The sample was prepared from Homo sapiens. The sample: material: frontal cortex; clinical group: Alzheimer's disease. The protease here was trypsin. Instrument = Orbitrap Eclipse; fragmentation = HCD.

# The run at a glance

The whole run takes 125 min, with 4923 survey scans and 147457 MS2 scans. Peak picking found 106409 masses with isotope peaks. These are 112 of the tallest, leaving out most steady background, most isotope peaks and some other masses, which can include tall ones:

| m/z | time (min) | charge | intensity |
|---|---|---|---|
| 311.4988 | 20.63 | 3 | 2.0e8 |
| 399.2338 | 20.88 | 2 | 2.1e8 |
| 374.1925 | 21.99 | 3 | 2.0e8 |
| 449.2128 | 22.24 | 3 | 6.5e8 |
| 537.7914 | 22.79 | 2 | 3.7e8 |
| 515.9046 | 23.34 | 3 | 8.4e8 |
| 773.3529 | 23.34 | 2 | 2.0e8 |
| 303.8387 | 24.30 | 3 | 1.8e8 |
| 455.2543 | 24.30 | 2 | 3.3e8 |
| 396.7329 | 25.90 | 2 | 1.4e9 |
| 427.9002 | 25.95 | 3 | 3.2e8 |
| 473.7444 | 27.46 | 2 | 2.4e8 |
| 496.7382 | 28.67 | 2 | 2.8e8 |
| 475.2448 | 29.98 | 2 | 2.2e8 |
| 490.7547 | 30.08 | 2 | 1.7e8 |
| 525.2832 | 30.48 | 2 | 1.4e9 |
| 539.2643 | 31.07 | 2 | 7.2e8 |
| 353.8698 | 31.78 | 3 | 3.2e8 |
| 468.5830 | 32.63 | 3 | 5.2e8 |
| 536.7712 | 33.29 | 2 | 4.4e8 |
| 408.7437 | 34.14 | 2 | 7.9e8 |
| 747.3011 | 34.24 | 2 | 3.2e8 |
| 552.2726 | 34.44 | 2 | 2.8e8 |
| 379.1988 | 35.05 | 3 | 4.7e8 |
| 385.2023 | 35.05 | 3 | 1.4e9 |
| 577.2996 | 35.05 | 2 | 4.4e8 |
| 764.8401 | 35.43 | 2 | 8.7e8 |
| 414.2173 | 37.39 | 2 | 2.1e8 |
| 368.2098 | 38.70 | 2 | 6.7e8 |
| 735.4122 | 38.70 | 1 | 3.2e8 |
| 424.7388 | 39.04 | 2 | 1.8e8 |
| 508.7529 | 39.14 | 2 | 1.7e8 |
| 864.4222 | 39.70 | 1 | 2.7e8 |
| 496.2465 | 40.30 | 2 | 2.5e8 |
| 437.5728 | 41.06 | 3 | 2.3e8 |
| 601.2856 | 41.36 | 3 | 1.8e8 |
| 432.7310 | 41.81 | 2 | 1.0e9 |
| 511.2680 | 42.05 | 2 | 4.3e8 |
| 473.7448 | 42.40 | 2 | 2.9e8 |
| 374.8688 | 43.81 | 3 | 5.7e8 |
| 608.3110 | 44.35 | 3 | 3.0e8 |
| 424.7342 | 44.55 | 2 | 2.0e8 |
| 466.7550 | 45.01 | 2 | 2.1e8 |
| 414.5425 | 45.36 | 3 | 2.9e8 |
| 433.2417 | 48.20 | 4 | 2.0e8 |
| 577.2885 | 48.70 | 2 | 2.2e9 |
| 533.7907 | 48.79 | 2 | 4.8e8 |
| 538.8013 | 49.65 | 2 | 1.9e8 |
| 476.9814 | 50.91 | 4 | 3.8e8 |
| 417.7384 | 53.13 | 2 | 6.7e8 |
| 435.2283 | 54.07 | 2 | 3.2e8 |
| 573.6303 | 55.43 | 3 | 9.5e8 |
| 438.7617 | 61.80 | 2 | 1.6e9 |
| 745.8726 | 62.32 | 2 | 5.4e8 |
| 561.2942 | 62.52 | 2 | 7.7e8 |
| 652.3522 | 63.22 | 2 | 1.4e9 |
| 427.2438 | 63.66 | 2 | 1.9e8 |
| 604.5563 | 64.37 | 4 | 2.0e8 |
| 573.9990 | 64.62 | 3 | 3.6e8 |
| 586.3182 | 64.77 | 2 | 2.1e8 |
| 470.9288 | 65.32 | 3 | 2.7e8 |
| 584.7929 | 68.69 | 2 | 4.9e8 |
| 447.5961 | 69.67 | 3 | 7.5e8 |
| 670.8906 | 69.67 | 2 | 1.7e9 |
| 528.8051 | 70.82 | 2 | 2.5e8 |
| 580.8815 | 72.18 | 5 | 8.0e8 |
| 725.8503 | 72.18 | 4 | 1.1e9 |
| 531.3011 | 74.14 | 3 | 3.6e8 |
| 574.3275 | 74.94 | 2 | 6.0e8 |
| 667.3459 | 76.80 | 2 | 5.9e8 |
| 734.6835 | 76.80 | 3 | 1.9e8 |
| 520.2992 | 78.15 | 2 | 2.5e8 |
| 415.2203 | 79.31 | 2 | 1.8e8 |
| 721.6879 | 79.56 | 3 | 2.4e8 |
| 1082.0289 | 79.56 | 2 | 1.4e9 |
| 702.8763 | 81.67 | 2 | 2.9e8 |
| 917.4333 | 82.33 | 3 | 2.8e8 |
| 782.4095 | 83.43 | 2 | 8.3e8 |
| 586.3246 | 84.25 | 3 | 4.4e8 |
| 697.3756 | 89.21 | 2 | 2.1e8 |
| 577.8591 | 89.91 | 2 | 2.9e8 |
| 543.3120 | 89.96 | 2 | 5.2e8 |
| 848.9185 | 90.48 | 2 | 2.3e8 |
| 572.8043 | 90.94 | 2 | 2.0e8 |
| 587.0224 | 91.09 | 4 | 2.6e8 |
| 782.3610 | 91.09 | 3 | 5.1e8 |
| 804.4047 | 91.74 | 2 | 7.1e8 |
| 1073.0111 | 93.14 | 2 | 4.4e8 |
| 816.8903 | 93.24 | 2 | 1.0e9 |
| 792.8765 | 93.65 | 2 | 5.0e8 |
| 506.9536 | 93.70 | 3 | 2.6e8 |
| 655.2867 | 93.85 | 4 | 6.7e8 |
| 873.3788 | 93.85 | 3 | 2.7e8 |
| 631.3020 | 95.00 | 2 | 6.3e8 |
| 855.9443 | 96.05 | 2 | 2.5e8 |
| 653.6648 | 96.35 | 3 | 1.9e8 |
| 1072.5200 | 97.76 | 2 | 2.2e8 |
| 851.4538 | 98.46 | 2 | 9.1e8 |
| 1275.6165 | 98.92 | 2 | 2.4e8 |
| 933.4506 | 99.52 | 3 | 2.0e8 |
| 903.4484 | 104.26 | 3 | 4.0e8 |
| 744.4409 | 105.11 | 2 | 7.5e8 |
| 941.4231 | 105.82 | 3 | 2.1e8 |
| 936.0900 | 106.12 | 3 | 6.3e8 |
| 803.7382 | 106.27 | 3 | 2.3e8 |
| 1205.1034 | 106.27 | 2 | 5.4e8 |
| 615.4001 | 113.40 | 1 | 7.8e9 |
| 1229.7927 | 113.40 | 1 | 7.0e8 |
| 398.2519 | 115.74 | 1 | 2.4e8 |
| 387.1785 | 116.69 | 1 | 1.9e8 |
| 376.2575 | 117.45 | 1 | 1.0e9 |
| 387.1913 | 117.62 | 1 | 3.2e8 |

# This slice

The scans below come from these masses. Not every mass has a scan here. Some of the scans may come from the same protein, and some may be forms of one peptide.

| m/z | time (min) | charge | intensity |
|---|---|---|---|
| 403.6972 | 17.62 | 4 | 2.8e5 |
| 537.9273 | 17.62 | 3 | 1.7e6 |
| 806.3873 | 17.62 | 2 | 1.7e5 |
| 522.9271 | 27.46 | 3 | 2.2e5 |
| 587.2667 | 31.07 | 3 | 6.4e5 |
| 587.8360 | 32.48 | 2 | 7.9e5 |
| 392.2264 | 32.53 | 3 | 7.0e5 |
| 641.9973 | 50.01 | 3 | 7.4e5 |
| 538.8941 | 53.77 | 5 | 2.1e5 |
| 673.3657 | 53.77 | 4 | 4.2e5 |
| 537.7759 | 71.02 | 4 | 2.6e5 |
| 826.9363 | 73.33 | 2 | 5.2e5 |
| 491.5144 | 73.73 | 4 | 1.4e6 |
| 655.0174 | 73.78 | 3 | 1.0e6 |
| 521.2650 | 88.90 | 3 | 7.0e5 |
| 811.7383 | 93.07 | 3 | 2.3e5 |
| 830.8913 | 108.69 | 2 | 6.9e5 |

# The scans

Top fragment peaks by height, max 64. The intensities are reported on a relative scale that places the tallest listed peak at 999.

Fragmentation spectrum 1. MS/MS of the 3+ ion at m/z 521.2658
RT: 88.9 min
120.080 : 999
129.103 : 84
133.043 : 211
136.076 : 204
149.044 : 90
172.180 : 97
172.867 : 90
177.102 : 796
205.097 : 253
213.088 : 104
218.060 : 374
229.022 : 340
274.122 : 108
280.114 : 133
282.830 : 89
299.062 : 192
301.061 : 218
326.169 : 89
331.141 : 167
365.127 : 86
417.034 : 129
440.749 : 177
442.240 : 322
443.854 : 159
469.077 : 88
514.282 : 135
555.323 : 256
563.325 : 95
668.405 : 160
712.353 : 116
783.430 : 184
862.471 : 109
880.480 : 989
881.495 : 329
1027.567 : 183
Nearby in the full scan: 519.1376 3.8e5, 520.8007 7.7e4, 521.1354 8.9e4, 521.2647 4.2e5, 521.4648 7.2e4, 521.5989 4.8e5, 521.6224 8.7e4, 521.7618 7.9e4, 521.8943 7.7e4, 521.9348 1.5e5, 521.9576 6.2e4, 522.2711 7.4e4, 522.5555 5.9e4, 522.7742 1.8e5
Fragment matches: 120.080 Imm-F; 880.480 y8; 177.102 a2; 218.060 internal GC[Carbamidomethyl]; 442.240 y4; 555.323 y5; 205.097 b2; 133.043 Imm-C(cam); 783.430 y7; 1027.567 y9; 440.749 y8^2; 331.141 internal LGC[Carbamidomethyl]; 668.405 y6; 514.282 y9^2; 862.471 y8-H2O; 213.088 internal PD; 326.169 internal PDI; 365.127 internal GC[Carbamidomethyl]F; 129.103 y1-H2O
Best candidate: GFLGC[Carbamidomethyl]FPDIIGTHK
Confidence in the match: 99%
Protein: Sorting nexin-9 (SNX9, Q9Y5X1)

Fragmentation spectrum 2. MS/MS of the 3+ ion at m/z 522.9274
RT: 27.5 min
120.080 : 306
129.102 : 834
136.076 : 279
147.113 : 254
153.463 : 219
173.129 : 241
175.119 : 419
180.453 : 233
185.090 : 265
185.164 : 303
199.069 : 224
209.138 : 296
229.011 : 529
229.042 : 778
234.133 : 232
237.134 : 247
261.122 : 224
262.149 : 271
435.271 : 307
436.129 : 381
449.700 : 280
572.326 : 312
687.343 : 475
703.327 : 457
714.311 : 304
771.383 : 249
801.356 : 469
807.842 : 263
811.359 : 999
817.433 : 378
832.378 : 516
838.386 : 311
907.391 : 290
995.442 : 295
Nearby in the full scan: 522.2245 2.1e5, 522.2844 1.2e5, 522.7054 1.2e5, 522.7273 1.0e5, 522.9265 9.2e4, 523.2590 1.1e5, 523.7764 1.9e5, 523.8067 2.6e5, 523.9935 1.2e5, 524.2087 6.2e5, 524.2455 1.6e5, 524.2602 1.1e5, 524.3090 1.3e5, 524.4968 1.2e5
Fragment matches: 811.359 y7; 175.119 y1; 572.326 b5; 435.271 b4; 714.311 y6; 209.138 a2; 995.442 y9; 449.700 y8^2; 136.076 Imm-Y; 262.149 y2; 237.134 b2
Best candidate: HVVVHPSPSDYSSR
Confidence in the match: 99%
Protein: Ataxin-1 (ATXN1, P54253)

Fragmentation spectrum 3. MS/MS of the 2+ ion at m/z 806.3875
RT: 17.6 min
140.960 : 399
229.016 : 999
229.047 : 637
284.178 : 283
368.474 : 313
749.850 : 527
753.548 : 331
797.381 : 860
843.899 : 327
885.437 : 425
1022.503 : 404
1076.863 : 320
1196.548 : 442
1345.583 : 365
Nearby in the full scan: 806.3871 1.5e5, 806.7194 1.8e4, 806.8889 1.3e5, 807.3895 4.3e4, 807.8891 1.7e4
Fragment matches: 797.381 prec-H2O^2; 749.850 y15^2; 1196.548 y11; 885.437 y8; 1022.503 y9
Best candidate: LGSASSSHGSIQESHK
Confidence in the match: 90%
Protein: Calcium/calmodulin-dependent protein kinase type IV (CAMK4, Q16566)

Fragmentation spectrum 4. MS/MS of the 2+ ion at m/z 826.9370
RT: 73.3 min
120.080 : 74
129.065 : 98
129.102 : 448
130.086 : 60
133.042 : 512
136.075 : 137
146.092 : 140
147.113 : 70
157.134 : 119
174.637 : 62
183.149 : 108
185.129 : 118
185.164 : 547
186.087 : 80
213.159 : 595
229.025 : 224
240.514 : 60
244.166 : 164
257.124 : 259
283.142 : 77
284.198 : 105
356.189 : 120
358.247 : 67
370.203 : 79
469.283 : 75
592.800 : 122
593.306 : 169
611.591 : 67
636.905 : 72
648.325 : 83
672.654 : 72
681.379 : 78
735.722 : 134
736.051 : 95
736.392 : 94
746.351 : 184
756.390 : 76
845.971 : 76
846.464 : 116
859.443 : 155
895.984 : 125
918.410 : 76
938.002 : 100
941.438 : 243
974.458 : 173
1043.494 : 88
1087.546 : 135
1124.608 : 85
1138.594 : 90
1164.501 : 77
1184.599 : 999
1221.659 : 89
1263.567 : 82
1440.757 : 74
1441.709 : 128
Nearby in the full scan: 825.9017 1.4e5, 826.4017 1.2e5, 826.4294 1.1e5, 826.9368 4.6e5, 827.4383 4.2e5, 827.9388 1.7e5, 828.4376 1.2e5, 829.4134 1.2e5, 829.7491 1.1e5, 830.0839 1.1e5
Fragment matches: 1184.599 y11; 213.159 b2; 185.164 a2; 129.102 y1-H2O; 257.124 internal AGQ; 746.351 y7; 974.458 y9; 593.306 y11^2 iso1; 244.166 y2; 859.443 y8; 1087.546 y10; 592.800 y11^2; 157.134 internal IA-CO; 185.129 internal IA; 284.198 b3; 129.065 internal AG; 648.325 y12-NH3^2; 186.087 internal GQ; 283.142 internal GQP; 469.283 b5; 147.113 y1; 130.086 y1-NH3
Best candidate: VIAGQPLDINMAGEPK
Confidence in the match: 99%
Protein: RNA-binding Raly-like protein (RALYL, Q86SE5)

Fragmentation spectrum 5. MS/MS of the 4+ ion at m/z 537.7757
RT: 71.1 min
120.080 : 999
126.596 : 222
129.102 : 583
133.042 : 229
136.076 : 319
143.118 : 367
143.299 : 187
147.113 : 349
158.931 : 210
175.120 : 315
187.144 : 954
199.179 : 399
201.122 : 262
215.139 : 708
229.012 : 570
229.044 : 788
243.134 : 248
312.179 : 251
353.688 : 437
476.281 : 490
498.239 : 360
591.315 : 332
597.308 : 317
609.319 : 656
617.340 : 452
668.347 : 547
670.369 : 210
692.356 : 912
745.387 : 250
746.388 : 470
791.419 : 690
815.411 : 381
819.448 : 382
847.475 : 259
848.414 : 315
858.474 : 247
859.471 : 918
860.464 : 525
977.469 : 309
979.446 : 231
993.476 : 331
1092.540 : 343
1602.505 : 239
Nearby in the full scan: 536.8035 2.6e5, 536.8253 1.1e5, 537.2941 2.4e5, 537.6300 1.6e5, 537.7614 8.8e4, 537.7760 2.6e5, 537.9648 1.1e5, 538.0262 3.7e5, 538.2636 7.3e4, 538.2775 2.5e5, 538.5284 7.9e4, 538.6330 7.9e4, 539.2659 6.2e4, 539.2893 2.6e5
Fragment matches: 120.080 Imm-F; 215.139 a2; 668.347 y6; 815.411 y7; 498.239 y4; 1092.540 b11; 993.476 b10; 597.308 y5; 175.120 y1; 312.179 y2; 243.134 b2
Best candidate: IEDSHSPGVAVIQFAVGEHR
Confidence in the match: 90%
Protein: Ataxin-1 (ATXN1, P54253)

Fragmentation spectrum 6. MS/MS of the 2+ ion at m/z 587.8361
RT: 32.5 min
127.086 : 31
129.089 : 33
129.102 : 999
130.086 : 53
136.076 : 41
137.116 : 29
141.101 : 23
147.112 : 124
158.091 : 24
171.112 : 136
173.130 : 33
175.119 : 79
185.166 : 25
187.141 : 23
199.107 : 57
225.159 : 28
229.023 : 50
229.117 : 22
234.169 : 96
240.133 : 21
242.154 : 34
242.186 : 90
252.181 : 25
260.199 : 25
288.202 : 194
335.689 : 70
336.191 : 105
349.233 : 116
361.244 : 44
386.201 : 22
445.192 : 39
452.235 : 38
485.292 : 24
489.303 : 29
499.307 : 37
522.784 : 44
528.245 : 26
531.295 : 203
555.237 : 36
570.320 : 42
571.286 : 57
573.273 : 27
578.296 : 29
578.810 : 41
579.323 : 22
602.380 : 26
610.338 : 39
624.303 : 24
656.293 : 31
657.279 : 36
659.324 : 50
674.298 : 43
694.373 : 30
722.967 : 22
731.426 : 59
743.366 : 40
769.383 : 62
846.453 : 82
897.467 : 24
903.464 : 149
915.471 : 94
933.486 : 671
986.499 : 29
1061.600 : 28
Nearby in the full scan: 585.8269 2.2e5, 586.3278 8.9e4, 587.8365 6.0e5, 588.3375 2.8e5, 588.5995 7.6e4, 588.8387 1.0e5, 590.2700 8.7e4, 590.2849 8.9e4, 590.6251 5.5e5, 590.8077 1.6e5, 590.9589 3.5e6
Fragment matches: 129.102 y1-H2O; 933.486 y8; 531.295 y9^2; 147.112 y1; 915.471 b8; 242.186 b2; 846.453 y7; 731.426 y6; 130.086 y1-NH3; 361.244 y3; 522.784 y9-NH3^2; 445.192 internal SDEL; 489.303 y4; 225.159 b2-NH3; 602.380 y5; 260.199 y2; 897.467 b8-H2O; 579.323 prec-NH3^2
Best candidate: LKSDELQTIK
Confidence in the match: 99%
Protein: RNA-binding Raly-like protein (RALYL, Q86SE5)

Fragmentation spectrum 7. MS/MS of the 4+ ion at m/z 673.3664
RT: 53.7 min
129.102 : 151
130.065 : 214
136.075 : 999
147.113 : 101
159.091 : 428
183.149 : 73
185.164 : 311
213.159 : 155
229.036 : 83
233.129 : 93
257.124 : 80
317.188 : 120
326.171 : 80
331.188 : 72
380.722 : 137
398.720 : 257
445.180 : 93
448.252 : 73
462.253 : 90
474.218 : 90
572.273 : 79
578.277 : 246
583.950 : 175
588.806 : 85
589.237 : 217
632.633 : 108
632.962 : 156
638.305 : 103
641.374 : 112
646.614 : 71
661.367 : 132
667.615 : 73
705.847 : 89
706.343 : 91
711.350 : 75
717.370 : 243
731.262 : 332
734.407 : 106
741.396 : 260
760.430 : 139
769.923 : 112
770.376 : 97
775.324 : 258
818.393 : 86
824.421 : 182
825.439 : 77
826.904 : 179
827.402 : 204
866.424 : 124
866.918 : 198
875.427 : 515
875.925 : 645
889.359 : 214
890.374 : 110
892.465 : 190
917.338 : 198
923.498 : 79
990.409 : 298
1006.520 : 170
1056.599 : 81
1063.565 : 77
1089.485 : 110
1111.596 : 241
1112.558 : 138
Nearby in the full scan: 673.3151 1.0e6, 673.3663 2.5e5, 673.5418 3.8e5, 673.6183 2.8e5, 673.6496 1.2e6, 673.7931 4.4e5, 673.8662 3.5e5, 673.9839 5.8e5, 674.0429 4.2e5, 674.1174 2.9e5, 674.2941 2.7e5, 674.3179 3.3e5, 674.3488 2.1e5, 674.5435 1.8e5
Relative to scan 4, the neutral mass is about 1037.58 Da heavier. Shared peaks include that scan's b2 and y1. Moved by the same mass, divided by the ion's charge: scan 4's y11^2 to 1111.596 (y20^2 here).
Fragment matches: 136.075 Imm-Y; 185.164 a2; 741.396 y20^3; 1111.596 y20^2; 892.465 y16^2; 1006.520 y18^2; 213.159 b2; 129.102 y1-H2O; 641.374 y11^2; 769.923 y14^2; 734.407 y13^2; 147.113 y1; 1056.599 y9; 326.171 internal PLD; 257.124 internal AGQ
Best candidate: VIAGQPLDINMAGEPKPYRPKPGNK
Confidence in the match: 90%
Protein: RNA-binding Raly-like protein (RALYL, Q86SE5)

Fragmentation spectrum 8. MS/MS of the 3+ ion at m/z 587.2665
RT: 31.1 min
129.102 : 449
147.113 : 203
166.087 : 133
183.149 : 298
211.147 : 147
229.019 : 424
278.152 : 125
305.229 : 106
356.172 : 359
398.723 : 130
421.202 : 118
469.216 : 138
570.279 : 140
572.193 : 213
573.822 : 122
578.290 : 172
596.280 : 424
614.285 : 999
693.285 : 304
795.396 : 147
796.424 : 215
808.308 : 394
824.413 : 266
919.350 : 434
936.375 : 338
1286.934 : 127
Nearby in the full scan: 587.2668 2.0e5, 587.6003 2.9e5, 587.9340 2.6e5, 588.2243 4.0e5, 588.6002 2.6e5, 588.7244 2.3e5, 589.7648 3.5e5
Fragment matches: 614.285 b6; 129.102 y1-H2O; 919.350 y8-NH3; 596.280 b6-H2O; 808.308 y7; 356.172 b7^2; 936.375 y8; 693.285 y6; 824.413 b8; 796.424 a8; 147.113 y1; 278.152 y2
Best candidate: ASRDPSPIQDGNEDMK
Confidence in the match: 90%
Protein: Calcium/calmodulin-dependent protein kinase type IV (CAMK4, Q16566)

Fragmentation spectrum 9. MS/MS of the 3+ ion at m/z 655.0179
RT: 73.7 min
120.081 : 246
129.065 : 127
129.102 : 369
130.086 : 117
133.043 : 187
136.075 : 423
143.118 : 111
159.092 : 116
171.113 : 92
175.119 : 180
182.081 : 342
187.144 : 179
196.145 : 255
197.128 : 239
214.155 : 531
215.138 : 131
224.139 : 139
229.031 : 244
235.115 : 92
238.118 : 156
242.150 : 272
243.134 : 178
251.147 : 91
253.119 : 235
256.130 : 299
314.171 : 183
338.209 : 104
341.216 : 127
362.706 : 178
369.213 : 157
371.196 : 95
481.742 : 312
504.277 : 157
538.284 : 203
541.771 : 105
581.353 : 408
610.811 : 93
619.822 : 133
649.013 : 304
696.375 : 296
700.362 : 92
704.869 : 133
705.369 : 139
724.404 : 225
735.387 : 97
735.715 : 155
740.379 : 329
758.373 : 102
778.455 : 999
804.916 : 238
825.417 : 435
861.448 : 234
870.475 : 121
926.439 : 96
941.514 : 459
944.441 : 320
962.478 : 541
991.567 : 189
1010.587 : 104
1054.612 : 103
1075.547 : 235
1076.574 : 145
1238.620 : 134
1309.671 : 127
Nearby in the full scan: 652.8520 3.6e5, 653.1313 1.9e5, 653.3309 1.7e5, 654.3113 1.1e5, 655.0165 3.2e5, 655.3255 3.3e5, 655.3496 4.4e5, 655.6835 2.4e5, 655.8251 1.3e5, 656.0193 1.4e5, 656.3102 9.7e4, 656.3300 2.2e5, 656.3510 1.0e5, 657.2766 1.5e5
Fragment matches: 962.478 y8; 214.155 a2; 825.417 y7; 136.075 Imm-Y; 581.353 y5; 740.379 y13^2; 481.742 y8^2; 649.013 prec-H2O^3; 696.375 y6; 242.150 b2; 804.916 y14^2; 1075.547 y9; 861.448 y15^2; 538.284 y9^2; 314.171 internal LEA; 175.119 y1; 243.134 internal LE; 705.369 y12^2 iso1; 224.139 b2-H2O; 1238.620 y10; 619.822 y10^2; 704.869 y12^2; 215.138 internal LE-CO; 1309.671 y11; 870.475 b8-H2O; 143.118 internal AV-CO; 338.209 b3-NH3; 610.811 y10-H2O^2; 171.113 internal AV; 251.147 internal LH
Best candidate: QILEAVAYLHEN[Deamidated]GIVHR
Confidence in the match: 99%
Protein: Calcium/calmodulin-dependent protein kinase type IV (CAMK4, Q16566)

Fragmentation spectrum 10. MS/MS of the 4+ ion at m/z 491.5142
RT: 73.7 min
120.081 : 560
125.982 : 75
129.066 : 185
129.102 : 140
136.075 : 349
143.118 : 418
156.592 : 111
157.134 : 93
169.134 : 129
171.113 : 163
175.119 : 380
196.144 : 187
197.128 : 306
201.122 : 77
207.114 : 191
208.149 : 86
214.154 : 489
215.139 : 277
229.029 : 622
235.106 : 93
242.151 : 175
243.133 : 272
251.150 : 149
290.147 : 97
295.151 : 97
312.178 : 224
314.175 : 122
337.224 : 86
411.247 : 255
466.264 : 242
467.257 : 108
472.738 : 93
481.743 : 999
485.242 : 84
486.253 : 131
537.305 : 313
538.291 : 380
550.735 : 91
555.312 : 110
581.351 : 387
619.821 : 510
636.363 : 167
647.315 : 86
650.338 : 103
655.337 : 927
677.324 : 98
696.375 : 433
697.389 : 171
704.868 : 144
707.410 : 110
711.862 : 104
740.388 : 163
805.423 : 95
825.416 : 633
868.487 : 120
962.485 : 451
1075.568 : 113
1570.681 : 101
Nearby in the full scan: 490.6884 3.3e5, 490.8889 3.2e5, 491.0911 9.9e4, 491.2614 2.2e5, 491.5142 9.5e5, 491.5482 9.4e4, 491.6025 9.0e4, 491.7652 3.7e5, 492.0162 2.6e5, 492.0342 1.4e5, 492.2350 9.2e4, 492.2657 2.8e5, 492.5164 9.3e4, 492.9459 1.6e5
Same neutral mass as scan 9, in a different charge state and at about the same time. Shared peaks include scan 9's y7, y8, y8^2, y9, y9^2, y10^2, y12^2 and y13^2.
Fragment matches: 481.743 y8^2; 655.337 y11^2; 825.416 y7; 619.821 y10^2; 214.154 a2; 962.485 y8; 696.375 y6; 143.118 internal AV-CO; 581.351 y5; 538.291 y9^2; 175.119 y1; 136.075 Imm-Y; 537.305 b5-H2O; 215.139 internal LE-CO; 243.133 internal LE; 411.247 y3; 466.264 b4-H2O; 312.178 y2; 207.114 internal AY-CO; 242.151 b2; 636.363 b6-H2O; 171.113 internal AV; 740.388 y13^2; 251.150 internal LH; 704.868 y12^2; 1075.568 y9; 156.592 y2^2; 555.312 b5; 707.410 b7-H2O; 295.151 y2-NH3; 472.738 y8-H2O^2; 235.106 internal AY; 337.224 b3-H2O
Best candidate: QILEAVAYLHEN[Deamidated]GIVHR
Confidence in the match: 99%
Protein: Calcium/calmodulin-dependent protein kinase type IV (CAMK4, Q16566)

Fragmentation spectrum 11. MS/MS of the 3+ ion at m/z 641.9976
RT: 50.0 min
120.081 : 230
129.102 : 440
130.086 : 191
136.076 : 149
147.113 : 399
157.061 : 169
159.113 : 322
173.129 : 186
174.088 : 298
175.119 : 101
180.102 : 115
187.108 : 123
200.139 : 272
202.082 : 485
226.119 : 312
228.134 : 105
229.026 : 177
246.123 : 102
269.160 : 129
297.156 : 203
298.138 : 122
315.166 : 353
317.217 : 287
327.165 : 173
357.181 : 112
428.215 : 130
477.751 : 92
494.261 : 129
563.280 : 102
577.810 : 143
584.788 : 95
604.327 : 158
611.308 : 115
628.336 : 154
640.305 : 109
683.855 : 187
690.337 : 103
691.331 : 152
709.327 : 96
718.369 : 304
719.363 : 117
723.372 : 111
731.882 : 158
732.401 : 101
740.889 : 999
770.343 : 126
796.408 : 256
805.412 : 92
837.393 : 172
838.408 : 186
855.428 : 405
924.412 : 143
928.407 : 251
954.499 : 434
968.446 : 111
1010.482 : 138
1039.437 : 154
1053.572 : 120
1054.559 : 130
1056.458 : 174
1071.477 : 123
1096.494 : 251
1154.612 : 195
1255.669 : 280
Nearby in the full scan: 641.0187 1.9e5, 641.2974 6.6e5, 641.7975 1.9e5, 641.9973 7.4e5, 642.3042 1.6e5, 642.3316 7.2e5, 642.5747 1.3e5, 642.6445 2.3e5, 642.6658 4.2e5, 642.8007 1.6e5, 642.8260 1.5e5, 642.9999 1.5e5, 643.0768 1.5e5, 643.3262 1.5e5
Fragment matches: 740.889 y14^2; 202.082 b2; 129.102 y1-H2O; 954.499 y9; 855.428 y8; 147.113 y1; 315.166 b3; 159.113 y3^2; 226.119 internal PQ; 718.369 y7; 174.088 a2; 317.217 y3; 1255.669 y12; 796.408 y15-H2O^2; 297.156 b3-H2O; 1154.612 y11; 130.086 y1-NH3; 683.855 y13-NH3^2; 838.408 y8-NH3; 327.165 internal PQT; 604.327 y6; 731.882 y14-H2O^2; 628.336 y12^2; 577.810 y11^2; 428.215 y8^2; 298.138 b3-NH3; 1053.572 y10; 477.751 y9^2; 805.412 y15^2
Best candidate: NSLEPQTTVVHNATDGIK
Confidence in the match: 99%
Protein: Isoform 9 of Calcium/calmodulin-dependent protein kinase type II subunit gamma (CAMK2G, Q13555-9)

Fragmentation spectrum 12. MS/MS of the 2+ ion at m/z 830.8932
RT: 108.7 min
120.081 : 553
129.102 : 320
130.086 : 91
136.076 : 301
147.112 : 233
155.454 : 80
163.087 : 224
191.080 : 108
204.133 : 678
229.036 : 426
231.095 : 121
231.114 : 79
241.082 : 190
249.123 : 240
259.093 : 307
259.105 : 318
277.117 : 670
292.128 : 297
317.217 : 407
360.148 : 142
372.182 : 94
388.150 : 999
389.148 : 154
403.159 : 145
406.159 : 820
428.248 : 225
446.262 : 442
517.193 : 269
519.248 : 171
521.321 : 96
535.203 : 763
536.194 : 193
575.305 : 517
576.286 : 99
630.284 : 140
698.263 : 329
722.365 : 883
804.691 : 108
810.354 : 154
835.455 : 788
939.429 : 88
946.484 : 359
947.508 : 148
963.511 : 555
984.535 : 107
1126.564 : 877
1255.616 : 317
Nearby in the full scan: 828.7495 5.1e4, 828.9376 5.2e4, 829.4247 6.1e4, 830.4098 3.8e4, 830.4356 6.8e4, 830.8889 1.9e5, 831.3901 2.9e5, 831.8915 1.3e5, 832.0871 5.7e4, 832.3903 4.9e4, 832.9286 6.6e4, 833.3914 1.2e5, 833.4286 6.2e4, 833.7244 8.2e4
Fragment matches: 388.150 b3-H2O; 1126.564 y8; 406.159 b3; 535.203 b4; 277.117 b2; 120.081 Imm-F; 259.105 b2-H2O; 1255.616 y9; 517.193 b4-H2O; 249.123 a2
Best candidate: FEEEFIKMRM[Oxidation]ER
Confidence in the match: 50%
Close rivals: FEEEFIKM[Oxidation]RMER 35%
The peaks do not settle the modification site.
Protein: Sorting nexin-9 (SNX9, Q9Y5X1)

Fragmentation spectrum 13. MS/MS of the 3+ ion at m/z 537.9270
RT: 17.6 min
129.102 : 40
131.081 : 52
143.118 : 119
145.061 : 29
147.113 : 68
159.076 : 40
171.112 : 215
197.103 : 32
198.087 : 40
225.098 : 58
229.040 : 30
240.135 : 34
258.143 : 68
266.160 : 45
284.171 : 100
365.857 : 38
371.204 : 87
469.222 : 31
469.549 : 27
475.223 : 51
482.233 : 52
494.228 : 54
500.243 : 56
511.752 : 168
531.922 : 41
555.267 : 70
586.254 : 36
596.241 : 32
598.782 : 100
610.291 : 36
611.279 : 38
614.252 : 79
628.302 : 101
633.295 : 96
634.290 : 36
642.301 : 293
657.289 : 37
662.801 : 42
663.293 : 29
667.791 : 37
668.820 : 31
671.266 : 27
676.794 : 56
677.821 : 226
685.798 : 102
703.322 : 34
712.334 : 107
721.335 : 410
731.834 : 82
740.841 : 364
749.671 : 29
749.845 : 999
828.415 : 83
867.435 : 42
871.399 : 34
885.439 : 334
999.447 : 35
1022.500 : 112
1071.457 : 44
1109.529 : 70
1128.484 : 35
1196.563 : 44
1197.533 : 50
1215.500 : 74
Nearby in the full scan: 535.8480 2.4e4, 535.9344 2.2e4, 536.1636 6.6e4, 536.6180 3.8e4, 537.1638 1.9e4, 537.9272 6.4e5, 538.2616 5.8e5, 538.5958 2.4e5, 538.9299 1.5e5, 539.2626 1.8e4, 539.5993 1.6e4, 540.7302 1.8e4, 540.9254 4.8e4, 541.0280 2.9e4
The same neutral mass as scan 3, at another charge and at about the same time. Recurring here: that scan's y8, y9, y11 and y15^2.
Fragment matches: 749.845 y15^2; 721.335 y14^2; 740.841 y15-H2O^2; 885.439 y8; 642.301 y12^2; 677.821 y13^2; 171.112 b2; 511.752 y9^2; 143.118 a2; 1022.500 y9; 712.334 y14-H2O^2; 628.302 y5; 284.171 y2; 598.782 y11^2; 633.295 y12-H2O^2; 371.204 y3; 828.415 y7; 555.267 y10^2; 1109.529 y10; 147.113 y1; 258.143 b3; 225.098 internal SH; 500.243 y4; 131.081 internal SA-CO; 482.233 y4-H2O; 266.160 y2-H2O; 1196.563 y11; 867.435 y8-H2O; 531.922 prec-H2O^3; 159.076 internal SA; 129.102 y1-H2O; 611.279 y5-NH3; 610.291 y5-H2O; 240.135 b3-H2O; 871.399 b10; 197.103 internal SH-CO; 668.820 y13-H2O^2; 145.061 internal GS
Best candidate: LGSASSSHGSIQESHK
Confidence in the match: 99%
Protein: Calcium/calmodulin-dependent protein kinase type IV (CAMK4, Q16566)

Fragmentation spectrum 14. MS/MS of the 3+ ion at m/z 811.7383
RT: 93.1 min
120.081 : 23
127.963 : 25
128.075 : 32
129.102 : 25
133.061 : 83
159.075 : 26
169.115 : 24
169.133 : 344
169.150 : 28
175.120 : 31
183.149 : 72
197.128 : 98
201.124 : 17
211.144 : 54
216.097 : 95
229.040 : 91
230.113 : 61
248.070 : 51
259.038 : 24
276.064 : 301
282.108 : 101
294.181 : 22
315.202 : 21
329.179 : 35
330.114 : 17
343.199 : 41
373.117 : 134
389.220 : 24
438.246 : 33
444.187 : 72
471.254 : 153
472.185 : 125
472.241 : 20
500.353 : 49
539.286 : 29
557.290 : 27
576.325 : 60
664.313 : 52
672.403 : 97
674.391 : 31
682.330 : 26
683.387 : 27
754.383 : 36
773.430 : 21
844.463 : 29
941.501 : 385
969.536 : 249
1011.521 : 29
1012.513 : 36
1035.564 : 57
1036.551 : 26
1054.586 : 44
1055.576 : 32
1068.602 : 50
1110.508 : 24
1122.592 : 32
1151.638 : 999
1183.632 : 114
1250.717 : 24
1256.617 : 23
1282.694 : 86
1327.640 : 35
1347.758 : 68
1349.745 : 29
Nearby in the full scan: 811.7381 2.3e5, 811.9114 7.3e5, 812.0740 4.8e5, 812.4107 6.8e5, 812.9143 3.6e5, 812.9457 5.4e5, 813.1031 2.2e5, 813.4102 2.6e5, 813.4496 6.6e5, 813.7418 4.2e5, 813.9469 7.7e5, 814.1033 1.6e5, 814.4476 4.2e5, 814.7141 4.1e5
Fragment matches: 216.097 b2; 664.313 y13^2; 754.383 y7; 1327.640 y13; 329.179 b3; 438.246 y4; 539.286 y5; 1011.521 y10; 129.102 y1-H2O; 1256.617 y12
Best candidate: SQLEAYSTLLANMGSLSQTPGHK
Confidence in the match: 90%
Protein: Ataxin-1 (ATXN1, P54253)
Probable co-eluting peptide: DC[Carbamidomethyl]PVPLPGDGDLLVR/2 at m/z 811.91, with 175.120 y1; 276.064 b2; 373.117 b3; 472.185 b4; 500.353 y4; 672.403 y6; 941.501 y9; 1054.586 y10; 1151.638 y11; 1347.758 y13

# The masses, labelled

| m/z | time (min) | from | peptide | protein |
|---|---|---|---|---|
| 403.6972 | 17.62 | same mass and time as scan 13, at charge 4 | LGSASSSHGSIQESHK | CAMK4 |
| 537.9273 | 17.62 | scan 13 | LGSASSSHGSIQESHK | CAMK4 |
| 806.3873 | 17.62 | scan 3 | LGSASSSHGSIQESHK | CAMK4 |
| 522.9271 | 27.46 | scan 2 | HVVVHPSPSDYSSR | ATXN1 |
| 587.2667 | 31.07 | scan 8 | ASRDPSPIQDGNEDMK | CAMK4 |
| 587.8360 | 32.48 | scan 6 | LKSDELQTIK | RALYL |
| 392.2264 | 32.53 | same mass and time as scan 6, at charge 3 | LKSDELQTIK | RALYL |
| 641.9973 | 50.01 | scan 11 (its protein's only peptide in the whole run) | NSLEPQTTVVHNATDGIK | CAMK2G (rests on one peptide) |
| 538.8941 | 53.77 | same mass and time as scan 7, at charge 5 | VIAGQPLDINMAGEPKPYRPKPGNK | RALYL |
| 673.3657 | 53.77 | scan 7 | VIAGQPLDINMAGEPKPYRPKPGNK | RALYL |
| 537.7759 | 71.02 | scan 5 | IEDSHSPGVAVIQFAVGEHR | ATXN1 |
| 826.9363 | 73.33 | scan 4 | VIAGQPLDINMAGEPK | RALYL |
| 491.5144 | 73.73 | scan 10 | QILEAVAYLHEN[Deamidated]GIVHR | CAMK4 |
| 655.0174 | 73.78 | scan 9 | QILEAVAYLHEN[Deamidated]GIVHR | CAMK4 |
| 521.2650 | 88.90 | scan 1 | GFLGC[Carbamidomethyl]FPDIIGTHK | SNX9 |
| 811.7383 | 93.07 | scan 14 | SQLEAYSTLLANMGSLSQTPGHK | ATXN1 |
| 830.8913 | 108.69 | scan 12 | FEEEFIKMRM[Oxidation]ER (site uncertain) | SNX9 |

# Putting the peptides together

- Scans 1 and 12: 2 peptides of Sorting nexin-9 (SNX9, Q9Y5X1). These scans cover residues 319-330 and 498-511 of its 595 residues.
- Scans 2, 5 and 14: 3 peptides of Ataxin-1 (ATXN1, P54253). These scans cover residues 172-194, 360-373 and 618-637 of its 815 residues.
- Scans 3, 8, 9, 10 and 13: 3 peptides of Calcium/calmodulin-dependent protein kinase type IV (CAMK4, Q16566). These scans cover residues 147-163 and 339-370 of its 473 residues.
- Scans 4, 6 and 7: 3 peptides of RNA-binding Raly-like protein (RALYL, Q86SE5). These scans cover residues 79-103 and 191-200 of its 291 residues.